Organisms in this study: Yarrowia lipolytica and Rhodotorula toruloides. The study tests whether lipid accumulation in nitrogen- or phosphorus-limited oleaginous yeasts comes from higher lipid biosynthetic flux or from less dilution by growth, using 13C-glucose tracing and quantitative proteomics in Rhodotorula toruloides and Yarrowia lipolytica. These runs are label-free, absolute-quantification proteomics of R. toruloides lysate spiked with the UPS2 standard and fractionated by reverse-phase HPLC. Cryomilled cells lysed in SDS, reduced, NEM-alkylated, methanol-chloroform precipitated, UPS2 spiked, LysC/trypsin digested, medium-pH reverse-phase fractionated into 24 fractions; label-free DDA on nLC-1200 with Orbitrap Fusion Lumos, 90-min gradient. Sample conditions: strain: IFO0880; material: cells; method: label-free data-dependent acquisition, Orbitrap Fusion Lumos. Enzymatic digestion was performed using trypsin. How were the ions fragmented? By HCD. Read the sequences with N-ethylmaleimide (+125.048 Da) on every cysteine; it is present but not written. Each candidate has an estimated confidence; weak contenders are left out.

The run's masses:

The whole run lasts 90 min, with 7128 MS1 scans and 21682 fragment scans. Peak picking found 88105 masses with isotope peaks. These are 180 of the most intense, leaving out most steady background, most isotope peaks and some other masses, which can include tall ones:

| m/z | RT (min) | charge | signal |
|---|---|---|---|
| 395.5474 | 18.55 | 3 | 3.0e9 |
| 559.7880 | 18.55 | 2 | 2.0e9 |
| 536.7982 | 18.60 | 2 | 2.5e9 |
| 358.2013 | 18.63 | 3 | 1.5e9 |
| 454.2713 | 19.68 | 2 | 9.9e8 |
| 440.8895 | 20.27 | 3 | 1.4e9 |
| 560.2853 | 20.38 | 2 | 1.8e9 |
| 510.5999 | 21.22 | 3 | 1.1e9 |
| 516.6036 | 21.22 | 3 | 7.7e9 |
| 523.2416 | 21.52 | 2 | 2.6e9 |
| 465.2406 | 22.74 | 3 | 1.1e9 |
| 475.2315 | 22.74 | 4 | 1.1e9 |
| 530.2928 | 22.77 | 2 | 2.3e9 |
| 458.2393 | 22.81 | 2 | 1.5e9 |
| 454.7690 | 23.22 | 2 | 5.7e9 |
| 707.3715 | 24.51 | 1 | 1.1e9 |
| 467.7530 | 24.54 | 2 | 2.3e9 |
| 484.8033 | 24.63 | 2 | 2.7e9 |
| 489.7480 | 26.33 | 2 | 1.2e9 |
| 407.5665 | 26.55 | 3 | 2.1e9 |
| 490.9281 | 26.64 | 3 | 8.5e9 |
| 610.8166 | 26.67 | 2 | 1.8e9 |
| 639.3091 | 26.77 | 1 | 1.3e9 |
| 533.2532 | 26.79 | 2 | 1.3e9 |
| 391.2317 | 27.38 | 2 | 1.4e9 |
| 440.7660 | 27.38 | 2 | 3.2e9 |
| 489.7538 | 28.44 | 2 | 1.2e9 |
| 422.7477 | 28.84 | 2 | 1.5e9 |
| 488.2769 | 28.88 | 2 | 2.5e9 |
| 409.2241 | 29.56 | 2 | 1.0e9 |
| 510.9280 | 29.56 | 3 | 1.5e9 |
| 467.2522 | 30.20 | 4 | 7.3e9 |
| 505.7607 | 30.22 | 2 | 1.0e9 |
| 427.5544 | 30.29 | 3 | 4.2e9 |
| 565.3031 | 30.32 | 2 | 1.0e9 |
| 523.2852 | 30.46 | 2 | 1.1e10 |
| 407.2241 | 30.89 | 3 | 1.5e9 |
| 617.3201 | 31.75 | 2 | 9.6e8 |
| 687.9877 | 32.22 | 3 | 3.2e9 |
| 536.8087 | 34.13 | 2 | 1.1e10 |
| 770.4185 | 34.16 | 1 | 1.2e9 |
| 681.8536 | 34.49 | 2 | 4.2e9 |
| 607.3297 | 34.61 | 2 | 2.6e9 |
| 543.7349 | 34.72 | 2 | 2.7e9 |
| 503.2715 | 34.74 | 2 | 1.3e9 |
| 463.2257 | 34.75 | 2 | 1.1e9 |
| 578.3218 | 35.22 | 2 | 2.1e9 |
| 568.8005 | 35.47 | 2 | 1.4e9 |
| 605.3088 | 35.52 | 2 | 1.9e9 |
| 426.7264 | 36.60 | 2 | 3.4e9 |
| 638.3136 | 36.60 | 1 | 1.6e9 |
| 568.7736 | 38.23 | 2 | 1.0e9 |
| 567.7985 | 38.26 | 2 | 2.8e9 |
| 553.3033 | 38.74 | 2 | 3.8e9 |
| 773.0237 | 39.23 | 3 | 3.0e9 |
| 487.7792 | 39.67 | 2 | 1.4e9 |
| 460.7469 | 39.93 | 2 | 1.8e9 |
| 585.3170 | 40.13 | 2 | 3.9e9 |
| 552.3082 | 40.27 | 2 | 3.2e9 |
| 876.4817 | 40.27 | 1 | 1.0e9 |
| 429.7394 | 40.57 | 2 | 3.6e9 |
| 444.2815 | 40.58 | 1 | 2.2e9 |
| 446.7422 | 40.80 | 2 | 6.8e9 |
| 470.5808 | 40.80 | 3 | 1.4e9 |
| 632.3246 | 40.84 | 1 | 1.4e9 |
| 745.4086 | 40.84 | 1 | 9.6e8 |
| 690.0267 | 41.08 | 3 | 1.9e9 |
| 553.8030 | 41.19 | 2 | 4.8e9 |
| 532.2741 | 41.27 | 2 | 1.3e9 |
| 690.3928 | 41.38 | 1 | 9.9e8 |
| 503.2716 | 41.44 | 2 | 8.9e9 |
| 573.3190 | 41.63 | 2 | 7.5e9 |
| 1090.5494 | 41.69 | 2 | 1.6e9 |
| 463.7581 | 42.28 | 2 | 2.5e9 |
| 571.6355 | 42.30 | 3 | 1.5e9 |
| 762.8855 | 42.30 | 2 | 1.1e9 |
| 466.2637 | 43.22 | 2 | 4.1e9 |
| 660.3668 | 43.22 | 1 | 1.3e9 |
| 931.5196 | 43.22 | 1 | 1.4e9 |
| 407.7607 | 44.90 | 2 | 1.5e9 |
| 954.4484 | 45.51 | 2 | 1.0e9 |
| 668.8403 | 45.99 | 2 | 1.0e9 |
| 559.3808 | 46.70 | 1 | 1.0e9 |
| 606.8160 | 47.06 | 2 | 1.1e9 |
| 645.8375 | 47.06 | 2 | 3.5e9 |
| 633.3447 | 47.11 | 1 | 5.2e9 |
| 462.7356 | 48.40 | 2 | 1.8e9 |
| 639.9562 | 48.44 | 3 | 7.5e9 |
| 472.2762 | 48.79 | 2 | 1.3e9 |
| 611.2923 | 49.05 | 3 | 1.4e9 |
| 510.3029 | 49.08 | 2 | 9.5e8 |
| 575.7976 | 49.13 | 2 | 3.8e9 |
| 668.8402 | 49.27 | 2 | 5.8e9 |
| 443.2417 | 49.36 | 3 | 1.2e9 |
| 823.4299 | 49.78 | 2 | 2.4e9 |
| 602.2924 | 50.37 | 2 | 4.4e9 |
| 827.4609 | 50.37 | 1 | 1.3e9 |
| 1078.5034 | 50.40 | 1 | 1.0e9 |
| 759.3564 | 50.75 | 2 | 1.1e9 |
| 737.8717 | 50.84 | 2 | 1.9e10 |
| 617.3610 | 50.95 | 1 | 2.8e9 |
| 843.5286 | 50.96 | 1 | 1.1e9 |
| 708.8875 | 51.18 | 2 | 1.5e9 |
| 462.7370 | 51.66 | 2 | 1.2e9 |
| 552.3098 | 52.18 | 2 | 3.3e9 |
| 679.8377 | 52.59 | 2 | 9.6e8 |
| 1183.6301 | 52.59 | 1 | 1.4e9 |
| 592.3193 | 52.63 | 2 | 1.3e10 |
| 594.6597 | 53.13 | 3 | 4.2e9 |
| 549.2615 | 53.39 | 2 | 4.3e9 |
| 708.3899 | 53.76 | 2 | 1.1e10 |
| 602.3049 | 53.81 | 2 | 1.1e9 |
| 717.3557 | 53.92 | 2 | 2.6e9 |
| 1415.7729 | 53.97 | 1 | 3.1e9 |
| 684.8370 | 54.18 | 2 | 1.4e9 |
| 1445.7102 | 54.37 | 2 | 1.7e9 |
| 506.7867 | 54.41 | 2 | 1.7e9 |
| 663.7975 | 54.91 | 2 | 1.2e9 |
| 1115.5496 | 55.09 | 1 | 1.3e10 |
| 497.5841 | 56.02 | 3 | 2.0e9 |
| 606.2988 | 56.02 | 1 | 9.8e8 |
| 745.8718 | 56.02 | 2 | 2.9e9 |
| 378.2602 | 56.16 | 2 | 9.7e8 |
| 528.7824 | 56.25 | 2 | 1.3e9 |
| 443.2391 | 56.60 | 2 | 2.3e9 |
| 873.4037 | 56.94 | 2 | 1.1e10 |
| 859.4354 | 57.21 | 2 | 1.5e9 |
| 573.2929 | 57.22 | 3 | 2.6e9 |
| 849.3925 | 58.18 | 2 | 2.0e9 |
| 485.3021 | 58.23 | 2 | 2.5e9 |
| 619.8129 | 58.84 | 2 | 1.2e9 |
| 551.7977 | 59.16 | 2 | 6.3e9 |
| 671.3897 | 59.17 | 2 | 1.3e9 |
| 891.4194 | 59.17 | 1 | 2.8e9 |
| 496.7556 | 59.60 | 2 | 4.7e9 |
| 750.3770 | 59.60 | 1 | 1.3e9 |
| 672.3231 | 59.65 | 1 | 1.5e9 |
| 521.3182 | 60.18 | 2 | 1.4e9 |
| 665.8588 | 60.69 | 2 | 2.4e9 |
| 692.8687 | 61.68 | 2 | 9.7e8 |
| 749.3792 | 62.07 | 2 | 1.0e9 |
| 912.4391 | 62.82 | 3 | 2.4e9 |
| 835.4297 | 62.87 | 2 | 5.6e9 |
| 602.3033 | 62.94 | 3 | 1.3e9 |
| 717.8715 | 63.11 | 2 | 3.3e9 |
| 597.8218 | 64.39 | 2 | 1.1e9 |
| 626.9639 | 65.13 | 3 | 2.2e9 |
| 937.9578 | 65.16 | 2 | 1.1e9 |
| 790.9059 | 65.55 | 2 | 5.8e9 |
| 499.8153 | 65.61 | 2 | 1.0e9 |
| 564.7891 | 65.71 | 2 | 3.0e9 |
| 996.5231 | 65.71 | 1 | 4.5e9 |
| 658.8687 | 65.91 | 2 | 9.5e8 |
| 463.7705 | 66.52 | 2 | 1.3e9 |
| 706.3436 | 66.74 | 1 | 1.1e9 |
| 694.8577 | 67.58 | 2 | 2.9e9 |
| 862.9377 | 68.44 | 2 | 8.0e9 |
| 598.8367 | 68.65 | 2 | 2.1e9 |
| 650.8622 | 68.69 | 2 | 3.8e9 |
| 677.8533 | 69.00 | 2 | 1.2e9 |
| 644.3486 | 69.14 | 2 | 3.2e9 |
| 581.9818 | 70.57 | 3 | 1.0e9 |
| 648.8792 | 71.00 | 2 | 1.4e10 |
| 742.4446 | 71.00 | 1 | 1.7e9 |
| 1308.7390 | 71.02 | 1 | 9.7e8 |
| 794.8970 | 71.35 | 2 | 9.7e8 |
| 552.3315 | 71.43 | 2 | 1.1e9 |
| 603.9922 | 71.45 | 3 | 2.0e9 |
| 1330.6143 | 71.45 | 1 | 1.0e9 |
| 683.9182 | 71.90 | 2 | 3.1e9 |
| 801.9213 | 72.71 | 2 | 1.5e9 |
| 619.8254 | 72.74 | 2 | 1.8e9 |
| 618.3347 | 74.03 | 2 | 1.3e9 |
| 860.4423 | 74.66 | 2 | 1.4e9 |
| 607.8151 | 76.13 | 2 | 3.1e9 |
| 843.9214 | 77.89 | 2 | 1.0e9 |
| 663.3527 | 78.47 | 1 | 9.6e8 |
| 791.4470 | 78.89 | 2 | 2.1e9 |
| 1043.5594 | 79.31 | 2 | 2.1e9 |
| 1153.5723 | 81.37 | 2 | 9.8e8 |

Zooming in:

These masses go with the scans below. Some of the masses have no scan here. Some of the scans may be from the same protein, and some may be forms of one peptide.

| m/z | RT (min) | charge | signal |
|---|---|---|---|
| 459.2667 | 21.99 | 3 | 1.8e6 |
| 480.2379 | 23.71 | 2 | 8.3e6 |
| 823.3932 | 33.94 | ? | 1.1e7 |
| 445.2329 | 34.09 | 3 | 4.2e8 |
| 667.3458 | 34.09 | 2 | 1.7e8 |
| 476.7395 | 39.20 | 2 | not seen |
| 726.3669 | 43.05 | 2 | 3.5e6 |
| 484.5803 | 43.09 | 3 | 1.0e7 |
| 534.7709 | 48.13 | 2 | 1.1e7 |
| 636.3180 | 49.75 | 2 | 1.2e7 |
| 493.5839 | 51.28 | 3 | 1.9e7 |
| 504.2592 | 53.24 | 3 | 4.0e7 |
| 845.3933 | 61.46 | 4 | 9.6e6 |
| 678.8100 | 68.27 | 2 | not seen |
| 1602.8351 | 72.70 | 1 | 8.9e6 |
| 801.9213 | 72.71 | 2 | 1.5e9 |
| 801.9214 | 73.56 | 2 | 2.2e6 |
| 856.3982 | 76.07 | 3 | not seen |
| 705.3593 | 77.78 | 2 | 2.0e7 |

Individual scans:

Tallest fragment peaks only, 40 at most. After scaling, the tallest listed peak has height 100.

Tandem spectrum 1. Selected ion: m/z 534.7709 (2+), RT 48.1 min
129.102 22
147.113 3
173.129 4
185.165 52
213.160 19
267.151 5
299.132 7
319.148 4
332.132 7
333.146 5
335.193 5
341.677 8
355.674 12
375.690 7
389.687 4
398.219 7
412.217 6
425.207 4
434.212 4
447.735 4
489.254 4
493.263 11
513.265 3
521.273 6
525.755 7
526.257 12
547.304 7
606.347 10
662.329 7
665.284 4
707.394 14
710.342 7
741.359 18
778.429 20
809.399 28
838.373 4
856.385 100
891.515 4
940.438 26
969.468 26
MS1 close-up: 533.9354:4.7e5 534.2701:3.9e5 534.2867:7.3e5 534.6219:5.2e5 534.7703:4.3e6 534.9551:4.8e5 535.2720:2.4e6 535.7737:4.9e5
Candidate: VLDGYWTSK
Certainty: 99%
Not ruled out: none in contention
Peak annotations: {"y1": 147.113, "y3": 335.193, "y4": 521.273, "y6": 741.359, "y7": 856.385, "y8": 969.468, "b2": 213.160, "y1-H2O": 129.102, "y7-H2O": 838.373, "a2": 185.165, "parent-NH3^2": 526.257}

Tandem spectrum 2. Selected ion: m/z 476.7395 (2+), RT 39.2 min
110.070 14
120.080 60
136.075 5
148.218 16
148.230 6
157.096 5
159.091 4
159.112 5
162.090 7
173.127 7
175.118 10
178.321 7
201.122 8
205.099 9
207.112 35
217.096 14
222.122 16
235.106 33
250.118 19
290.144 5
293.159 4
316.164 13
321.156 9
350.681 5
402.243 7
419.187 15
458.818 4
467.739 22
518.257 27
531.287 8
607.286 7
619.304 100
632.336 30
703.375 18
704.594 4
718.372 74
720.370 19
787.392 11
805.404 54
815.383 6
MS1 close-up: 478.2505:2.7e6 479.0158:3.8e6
Candidate: FSVTVERD
Certainty: 99%
Not ruled out: none in contention
Peak annotations: {"y2": 290.144, "y3": 419.187, "y4": 518.257, "y5": 619.304, "y6": 718.372, "y7": 805.404, "b2": 235.106, "y6-H2O^2": 350.681, "y7-H2O": 787.392, "b2-H2O": 217.096, "b3-H2O": 316.164, "a2": 207.112, "parent-H2O^2": 467.739, "internal-VT-CO": 173.127, "internal-VT": 201.122, "immonium F": 120.080}

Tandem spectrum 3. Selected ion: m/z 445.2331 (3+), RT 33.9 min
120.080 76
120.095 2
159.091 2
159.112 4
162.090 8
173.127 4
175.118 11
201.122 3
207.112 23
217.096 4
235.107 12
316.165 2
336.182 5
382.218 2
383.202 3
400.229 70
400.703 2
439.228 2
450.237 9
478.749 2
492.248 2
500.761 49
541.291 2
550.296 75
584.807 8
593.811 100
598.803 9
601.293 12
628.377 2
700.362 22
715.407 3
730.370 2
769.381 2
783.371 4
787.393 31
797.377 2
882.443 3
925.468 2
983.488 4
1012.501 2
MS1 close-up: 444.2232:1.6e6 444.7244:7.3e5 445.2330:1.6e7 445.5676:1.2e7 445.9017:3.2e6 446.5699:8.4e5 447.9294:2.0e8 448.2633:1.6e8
Candidate: FSVTVERDPQR
Certainty: 99%
Not ruled out: none in contention
Peak annotations: {"y1": 175.118, "y3": 400.229, "y5^2": 336.182, "y6^2": 400.703, "y7^2": 450.237, "y8^2": 500.761, "y9^2": 550.296, "y10^2": 593.811, "b2": 235.107, "y3-H2O": 382.218, "y3-NH3": 383.202, "y6-NH3": 783.371, "y7-NH3": 882.443, "y8-NH3": 983.488, "y8-NH3^2": 492.248, "y9-H2O^2": 541.291, "y10-H2O^2": 584.807, "b2-H2O": 217.096, "b3-H2O": 316.165, "a2": 207.112, "parent-H2O^3": 439.228, "internal-VT-CO": 173.127, "internal-VT": 201.122, "immonium F": 120.080}

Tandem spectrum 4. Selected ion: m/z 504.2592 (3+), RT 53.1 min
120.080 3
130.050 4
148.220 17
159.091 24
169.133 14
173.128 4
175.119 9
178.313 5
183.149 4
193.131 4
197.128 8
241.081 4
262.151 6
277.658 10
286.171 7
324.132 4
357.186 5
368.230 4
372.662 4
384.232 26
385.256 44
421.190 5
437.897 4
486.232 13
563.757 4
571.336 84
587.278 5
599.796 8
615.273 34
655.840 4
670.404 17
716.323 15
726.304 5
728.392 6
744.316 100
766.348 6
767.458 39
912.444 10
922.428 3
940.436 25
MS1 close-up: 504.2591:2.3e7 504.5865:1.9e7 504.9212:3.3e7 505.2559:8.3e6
Candidate: RAEEEEPVWPLR
Certainty: 99%
Not ruled out: none in contention
Peak annotations: {"y1": 175.119, "y3": 385.256, "y3^2": 193.131, "y4": 571.336, "y4^2": 286.171, "y5": 670.404, "y6": 767.458, "y6^2": 384.232, "b3": 357.186, "b4": 486.232, "b5": 615.273, "b6": 744.316, "b6^2": 372.662, "b7^2": 421.190, "b8": 940.436, "b9^2": 563.757, "y3-NH3": 368.230, "y4-NH3^2": 277.658, "b6-H2O": 726.304, "b8-H2O": 922.428, "a5": 587.278, "a6": 716.323, "a8": 912.444, "internal-PV-CO": 169.133, "internal-PV": 197.128, "immonium W": 159.091}

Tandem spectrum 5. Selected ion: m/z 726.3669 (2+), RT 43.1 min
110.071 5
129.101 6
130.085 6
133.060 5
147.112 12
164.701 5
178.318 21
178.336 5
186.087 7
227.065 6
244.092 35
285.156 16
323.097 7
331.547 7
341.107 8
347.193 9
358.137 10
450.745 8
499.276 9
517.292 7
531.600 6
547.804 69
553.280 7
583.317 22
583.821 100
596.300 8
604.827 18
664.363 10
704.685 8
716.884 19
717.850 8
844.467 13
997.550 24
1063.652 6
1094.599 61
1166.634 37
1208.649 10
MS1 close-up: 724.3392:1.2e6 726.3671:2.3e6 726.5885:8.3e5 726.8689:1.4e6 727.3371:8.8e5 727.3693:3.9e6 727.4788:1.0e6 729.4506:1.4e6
Candidate: DQNPPHVFAVAEK
Certainty: 99%
Not ruled out: none in contention
Peak annotations: {"y1": 147.112, "y3": 347.193, "y5": 517.292, "y6": 664.363, "y8^2": 450.745, "y9": 997.550, "y9^2": 499.276, "y10": 1094.599, "y10^2": 547.804, "y11": 1208.649, "y11^2": 604.827, "b2": 244.092, "b3": 358.137, "b10^2": 553.280, "y1-H2O": 129.101, "y1-NH3": 130.085, "y11-NH3^2": 596.300, "b2-NH3": 227.065, "b3-NH3": 341.107, "parent-NH3^2": 717.850, "immonium H": 110.071}

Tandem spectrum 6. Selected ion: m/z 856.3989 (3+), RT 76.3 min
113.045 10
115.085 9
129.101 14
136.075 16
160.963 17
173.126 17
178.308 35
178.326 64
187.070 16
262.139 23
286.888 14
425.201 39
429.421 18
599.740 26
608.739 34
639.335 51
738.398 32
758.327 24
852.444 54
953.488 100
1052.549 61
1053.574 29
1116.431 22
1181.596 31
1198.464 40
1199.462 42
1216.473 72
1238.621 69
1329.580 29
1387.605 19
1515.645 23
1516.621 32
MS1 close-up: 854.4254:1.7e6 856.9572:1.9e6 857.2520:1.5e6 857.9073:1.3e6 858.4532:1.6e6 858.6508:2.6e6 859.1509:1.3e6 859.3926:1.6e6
Candidate: EDVREECETLGEVTNVTLYDK
Certainty: 99%
Not ruled out: none in contention
Peak annotations: {"y2": 262.139, "y3": 425.201, "y5": 639.335, "y6": 738.398, "y7": 852.444, "y8": 953.488, "y9": 1052.549, "y10": 1181.596, "y11": 1238.621, "b6": 758.327, "b9": 1216.473, "b9^2": 608.739, "y1-H2O": 129.101, "b9-H2O": 1198.464, "b9-H2O^2": 599.740, "internal-GE": 187.070, "immonium Y": 136.075, "b9-H2O isotope": 1199.462}

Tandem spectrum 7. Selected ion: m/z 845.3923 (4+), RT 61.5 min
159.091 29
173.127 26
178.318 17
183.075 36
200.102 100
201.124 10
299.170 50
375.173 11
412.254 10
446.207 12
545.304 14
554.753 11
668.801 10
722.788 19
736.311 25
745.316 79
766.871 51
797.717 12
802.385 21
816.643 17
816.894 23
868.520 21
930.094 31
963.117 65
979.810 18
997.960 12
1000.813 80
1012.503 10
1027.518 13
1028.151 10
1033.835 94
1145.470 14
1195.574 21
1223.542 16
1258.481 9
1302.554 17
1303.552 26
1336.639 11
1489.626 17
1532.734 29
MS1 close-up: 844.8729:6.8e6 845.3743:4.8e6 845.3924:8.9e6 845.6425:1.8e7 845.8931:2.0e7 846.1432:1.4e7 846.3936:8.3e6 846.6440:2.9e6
Candidate: no reliable match

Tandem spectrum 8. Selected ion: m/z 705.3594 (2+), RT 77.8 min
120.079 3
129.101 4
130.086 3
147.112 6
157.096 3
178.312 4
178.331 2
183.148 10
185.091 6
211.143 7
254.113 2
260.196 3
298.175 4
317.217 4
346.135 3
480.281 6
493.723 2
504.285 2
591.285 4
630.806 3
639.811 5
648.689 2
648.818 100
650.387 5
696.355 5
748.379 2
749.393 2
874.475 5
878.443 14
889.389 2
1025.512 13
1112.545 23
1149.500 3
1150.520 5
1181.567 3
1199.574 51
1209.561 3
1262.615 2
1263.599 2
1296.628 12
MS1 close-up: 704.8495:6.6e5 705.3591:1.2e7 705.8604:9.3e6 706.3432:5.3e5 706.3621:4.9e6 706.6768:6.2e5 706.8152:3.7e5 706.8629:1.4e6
Candidate: LPSSFCGIYGLK
Certainty: 99%
Not ruled out: none in contention
Peak annotations: {"y1": 147.112, "y2": 260.196, "y3": 317.217, "y4": 480.281, "y6": 650.387, "y7": 878.443, "y8": 1025.512, "y9": 1112.545, "y10": 1199.574, "y11": 1296.628, "y11^2": 648.818, "b2": 211.143, "b3": 298.175, "b10": 1150.520, "b11": 1263.599, "y1-H2O": 129.101, "y1-NH3": 130.086, "y10-H2O": 1181.567, "y10-H2O^2": 591.285, "y11-H2O^2": 639.811, "a2": 183.148, "parent-H2O^2": 696.355, "internal-PS-CO": 157.096, "internal-PS": 185.091, "immonium F": 120.079}

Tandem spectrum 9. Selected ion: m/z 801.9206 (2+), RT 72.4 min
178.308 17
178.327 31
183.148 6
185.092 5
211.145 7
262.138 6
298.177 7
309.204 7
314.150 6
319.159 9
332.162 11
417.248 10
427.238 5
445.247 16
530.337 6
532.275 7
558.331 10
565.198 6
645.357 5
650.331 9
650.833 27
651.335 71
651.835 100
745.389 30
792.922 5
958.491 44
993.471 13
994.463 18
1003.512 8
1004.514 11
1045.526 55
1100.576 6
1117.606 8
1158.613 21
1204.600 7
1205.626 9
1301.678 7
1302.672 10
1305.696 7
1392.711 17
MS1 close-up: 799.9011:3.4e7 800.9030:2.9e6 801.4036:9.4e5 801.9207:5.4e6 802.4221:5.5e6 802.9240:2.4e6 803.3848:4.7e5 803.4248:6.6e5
Candidate: IPSFISPESIAAAGDK
Certainty: 99%
Not ruled out: none in contention
Peak annotations: {"y2": 262.138, "y3": 319.159, "y6": 532.275, "y11": 1045.526, "y12": 1158.613, "y14": 1392.711, "y15^2": 745.389, "b2": 211.145, "b3": 298.177, "b4": 445.247, "b5": 558.331, "b6": 645.357, "b9": 958.491, "b4-H2O": 427.238, "a2": 183.148, "a5": 530.337, "parent-H2O^2": 792.922, "internal-PSF-H2O": 314.150, "internal-PSF": 332.162}

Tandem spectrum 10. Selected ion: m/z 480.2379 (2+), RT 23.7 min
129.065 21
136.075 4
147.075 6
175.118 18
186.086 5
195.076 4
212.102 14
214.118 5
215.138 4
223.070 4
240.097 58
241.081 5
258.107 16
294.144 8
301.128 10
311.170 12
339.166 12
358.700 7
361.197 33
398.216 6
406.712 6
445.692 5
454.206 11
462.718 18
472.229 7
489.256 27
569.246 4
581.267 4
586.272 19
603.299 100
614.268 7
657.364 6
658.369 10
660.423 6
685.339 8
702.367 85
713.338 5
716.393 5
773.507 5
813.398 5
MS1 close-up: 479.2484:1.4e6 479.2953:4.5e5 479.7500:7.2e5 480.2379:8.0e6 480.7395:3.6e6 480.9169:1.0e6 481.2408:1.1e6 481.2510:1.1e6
Candidate: EQVNQWR
Certainty: 95%
Not ruled out: none in contention
Peak annotations: {"y1": 175.118, "y2": 361.197, "y3": 489.256, "y4": 603.299, "y5": 702.367, "b2": 258.107, "y3-NH3": 472.229, "y4-NH3": 586.272, "y5-NH3": 685.339, "y6-NH3": 813.398, "b2-H2O": 240.097, "b2-NH3": 241.081, "b3-H2O": 339.166, "b5-H2O": 581.267, "internal-VN": 214.118}

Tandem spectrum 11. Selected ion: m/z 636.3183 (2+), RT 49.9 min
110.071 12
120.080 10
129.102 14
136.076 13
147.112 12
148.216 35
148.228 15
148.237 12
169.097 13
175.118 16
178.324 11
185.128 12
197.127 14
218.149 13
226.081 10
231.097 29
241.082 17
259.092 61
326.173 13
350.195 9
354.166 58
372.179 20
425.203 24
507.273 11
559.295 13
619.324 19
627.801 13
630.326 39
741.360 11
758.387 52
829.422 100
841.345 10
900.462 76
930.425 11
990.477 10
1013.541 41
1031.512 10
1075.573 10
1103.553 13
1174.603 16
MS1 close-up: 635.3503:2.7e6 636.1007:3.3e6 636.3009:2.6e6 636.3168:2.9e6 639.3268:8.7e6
Candidate: EELAAQACIAK
Certainty: 99%
Not ruled out: none in contention
Peak annotations: {"y1": 147.112, "y2": 218.149, "y4": 559.295, "y5": 630.326, "y6": 758.387, "y7": 829.422, "y8": 900.462, "y9": 1013.541, "y9^2": 507.273, "b2": 259.092, "b3": 372.179, "y1-H2O": 129.102, "y6-NH3": 741.360, "b2-H2O": 241.082, "b3-H2O": 354.166, "b4-H2O": 425.203, "a2": 231.097, "parent-NH3^2": 627.801, "internal-LA": 185.128}

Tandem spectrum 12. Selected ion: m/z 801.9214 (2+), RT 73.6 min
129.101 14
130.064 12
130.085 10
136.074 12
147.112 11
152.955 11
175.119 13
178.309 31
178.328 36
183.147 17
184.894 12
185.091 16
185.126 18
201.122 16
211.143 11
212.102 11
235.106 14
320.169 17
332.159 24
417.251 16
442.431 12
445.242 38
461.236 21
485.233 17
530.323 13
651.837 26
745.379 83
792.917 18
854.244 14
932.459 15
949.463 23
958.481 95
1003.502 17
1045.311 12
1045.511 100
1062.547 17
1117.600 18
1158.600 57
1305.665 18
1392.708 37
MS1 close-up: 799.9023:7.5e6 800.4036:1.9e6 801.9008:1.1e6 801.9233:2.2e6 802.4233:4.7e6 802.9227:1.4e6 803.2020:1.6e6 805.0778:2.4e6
The same precursor as scan 9. Shared peaks include scan 9's b2, b4, b9, y11, y12, y14 and y15^2.
Candidate: IPSFISPESIAAAGDK
Certainty: 99%
Not ruled out: none in contention
Peak annotations: {"y1": 147.112, "y5": 461.236, "y11": 1045.511, "y12": 1158.600, "y13": 1305.665, "y14": 1392.708, "y15^2": 745.379, "b2": 211.143, "b4": 445.242, "b9": 958.481, "y1-H2O": 129.101, "y1-NH3": 130.085, "a2": 183.147, "a4": 417.251, "parent-H2O^2": 792.917, "internal-PS": 185.091, "internal-IA": 185.126, "internal-IS": 201.122, "internal-SF": 235.106, "internal-PSF": 332.159}

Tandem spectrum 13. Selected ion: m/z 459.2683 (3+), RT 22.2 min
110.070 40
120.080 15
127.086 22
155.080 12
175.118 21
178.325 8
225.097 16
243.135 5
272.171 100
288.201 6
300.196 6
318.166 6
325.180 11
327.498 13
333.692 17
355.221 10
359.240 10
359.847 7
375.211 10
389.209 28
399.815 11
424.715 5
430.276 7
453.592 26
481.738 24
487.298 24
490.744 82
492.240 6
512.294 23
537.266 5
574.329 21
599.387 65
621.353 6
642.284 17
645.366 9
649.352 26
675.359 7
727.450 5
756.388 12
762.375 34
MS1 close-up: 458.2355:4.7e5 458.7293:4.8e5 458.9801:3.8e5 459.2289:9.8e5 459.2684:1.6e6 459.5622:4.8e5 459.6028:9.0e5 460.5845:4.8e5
Candidate: RNIQHQPTIIR
Certainty: 99%
Not ruled out: none in contention
Peak annotations: {"y1": 175.118, "y2": 288.201, "y5": 599.387, "y5^2": 300.196, "y6": 727.450, "b4": 512.294, "b5": 649.352, "b5^2": 325.180, "b6^2": 389.209, "y6-H2O^2": 355.221, "a5": 621.353, "parent-NH3^3": 453.592, "immonium H": 110.070}

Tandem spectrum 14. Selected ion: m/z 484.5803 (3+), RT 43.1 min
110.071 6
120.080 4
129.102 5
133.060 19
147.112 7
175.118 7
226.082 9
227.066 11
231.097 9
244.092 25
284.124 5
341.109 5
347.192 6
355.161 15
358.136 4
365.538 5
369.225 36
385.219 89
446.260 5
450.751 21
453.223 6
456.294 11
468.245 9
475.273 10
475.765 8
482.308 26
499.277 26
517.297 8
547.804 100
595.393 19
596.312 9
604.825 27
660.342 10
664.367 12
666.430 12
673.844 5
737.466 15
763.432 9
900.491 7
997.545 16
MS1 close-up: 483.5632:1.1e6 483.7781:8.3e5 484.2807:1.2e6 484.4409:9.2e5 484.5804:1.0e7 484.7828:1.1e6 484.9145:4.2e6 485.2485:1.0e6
Same neutral mass as scan 5, in a different charge state and at about the same time. Shared peaks include scan 5's y3, y5, y6, y8^2, y9, y9^2, y10^2 and y11^2.
Candidate: DQNPPHVFAVAEK
Certainty: 99%
Not ruled out: none in contention
Peak annotations: {"y1": 147.112, "y3": 347.192, "y4": 446.260, "y5": 517.297, "y6": 664.367, "y7": 763.432, "y8": 900.491, "y8^2": 450.751, "y9": 997.545, "y9^2": 499.277, "y10^2": 547.804, "y10^3": 365.538, "y11^2": 604.825, "b2": 244.092, "b3": 358.136, "y1-H2O": 129.102, "y11-NH3^2": 596.312, "y12-NH3^2": 660.342, "b2-H2O": 226.082, "b2-NH3": 227.066, "b3-NH3": 341.109, "immonium H": 110.071, "immonium F": 120.080}

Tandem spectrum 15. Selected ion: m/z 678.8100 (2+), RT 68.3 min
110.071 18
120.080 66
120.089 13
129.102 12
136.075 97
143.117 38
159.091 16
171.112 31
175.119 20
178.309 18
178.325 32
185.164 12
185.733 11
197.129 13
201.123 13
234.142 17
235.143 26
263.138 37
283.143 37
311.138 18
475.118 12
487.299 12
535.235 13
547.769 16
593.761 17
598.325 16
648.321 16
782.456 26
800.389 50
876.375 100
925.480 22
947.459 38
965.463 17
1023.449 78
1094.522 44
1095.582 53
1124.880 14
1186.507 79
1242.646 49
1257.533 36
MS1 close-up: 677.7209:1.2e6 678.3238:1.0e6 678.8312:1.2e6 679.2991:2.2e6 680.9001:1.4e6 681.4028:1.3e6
Candidate: VAYFCLDADSK
Certainty: 99%
Not ruled out: none in contention
Peak annotations: {"y2": 234.142, "y5": 535.235, "y6": 648.321, "y7": 876.375, "y8": 1023.449, "y9": 1186.507, "y9^2": 593.761, "y10": 1257.533, "b2": 171.112, "y1-H2O": 129.102, "a2": 143.117, "internal-YF-CO": 283.143, "internal-YF": 311.138, "immonium F": 120.080, "immonium Y": 136.075}

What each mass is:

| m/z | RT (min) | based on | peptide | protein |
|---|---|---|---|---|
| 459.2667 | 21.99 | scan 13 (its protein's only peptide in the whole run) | RNIQHQPTIIR | Amino-acid acetyltransferase, mitochondrial (A0A0K3CJG3) (rests on one peptide) |
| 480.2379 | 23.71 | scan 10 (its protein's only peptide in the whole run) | EQVNQWR | Phosphoglycerate mutase (A0A2T0AG61) (rests on one peptide) |
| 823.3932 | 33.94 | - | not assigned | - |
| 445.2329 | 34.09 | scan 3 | FSVTVERDPQR | Saccharopine dehydrogenase [NAD(+), L-lysine-forming] (A0A061B1M7) |
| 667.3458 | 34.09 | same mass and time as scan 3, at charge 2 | FSVTVERDPQR | Saccharopine dehydrogenase [NAD(+), L-lysine-forming] (A0A061B1M7) |
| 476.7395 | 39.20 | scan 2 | FSVTVERD | Saccharopine dehydrogenase [NAD(+), L-lysine-forming] (A0A061B1M7) |
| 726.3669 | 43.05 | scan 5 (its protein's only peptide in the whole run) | DQNPPHVFAVAEK | P-loop containing nucleoside triphosphate hydrolase protein (A0A2S9ZWE1) (rests on one peptide) |
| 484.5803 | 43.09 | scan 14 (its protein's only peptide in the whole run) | DQNPPHVFAVAEK | P-loop containing nucleoside triphosphate hydrolase protein (A0A2S9ZWE1) (rests on one peptide) |
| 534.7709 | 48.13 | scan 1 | VLDGYWTSK | BY PROTMAP: gi|342318991|gb|EGU10943.1| Splicing factor u2af-associated protein 2 [Rhodotorula glutinis ATCC 204091] (A0A0K3CP36) |
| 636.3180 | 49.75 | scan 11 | EELAAQACIAK | BY PROTMAP: gi|342318991|gb|EGU10943.1| Splicing factor u2af-associated protein 2 [Rhodotorula glutinis ATCC 204091] (A0A0K3CP36) |
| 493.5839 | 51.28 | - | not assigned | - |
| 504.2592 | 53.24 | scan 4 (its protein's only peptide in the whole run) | RAEEEEPVWPLR | Protein phosphatase 1 regulatory subunit 7 (A0A0K3CIQ9) (rests on one peptide) |
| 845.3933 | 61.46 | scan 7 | not assigned | - |
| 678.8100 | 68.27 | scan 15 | VAYFCLDADSK | glutamine--tRNA ligase (A0A0K3CGC5) |
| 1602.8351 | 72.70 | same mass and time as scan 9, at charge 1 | IPSFISPESIAAAGDK | Saccharopine dehydrogenase [NAD(+), L-lysine-forming] (A0A061B1M7) |
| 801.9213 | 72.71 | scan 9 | IPSFISPESIAAAGDK | Saccharopine dehydrogenase [NAD(+), L-lysine-forming] (A0A061B1M7) |
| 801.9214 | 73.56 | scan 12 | IPSFISPESIAAAGDK | Saccharopine dehydrogenase [NAD(+), L-lysine-forming] (A0A061B1M7) |
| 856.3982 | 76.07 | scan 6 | EDVREECETLGEVTNVTLYDK | BY PROTMAP: gi|342318991|gb|EGU10943.1| Splicing factor u2af-associated protein 2 [Rhodotorula glutinis ATCC 204091] (A0A0K3CP36) |
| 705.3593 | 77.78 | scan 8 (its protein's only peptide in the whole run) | LPSSFCGIYGLK | Glutamyl-tRNA(Gln) amidotransferase subunit A, mitochondrial (A0A0K3C7D5) (rests on one peptide) |

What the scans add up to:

- Scans 1, 6 and 11: 3 peptides of BY PROTMAP: gi|342318991|gb|EGU10943.1| Splicing factor u2af-associated protein 2 [Rhodotorula glutinis ATCC 204091] (FGENESH: predicted gene_14.164, A0A0K3CP36). These scans cover residues 306-326, 338-348 and 1402-1410 of its 1453 residues.
- Scans 2, 3, 9 and 12: 3 peptides of Saccharopine dehydrogenase [NAD(+), L-lysine-forming] (RHTO0S_08e01002g, A0A061B1M7). These scans cover residues 34-44 and 259-274 of its 398 residues.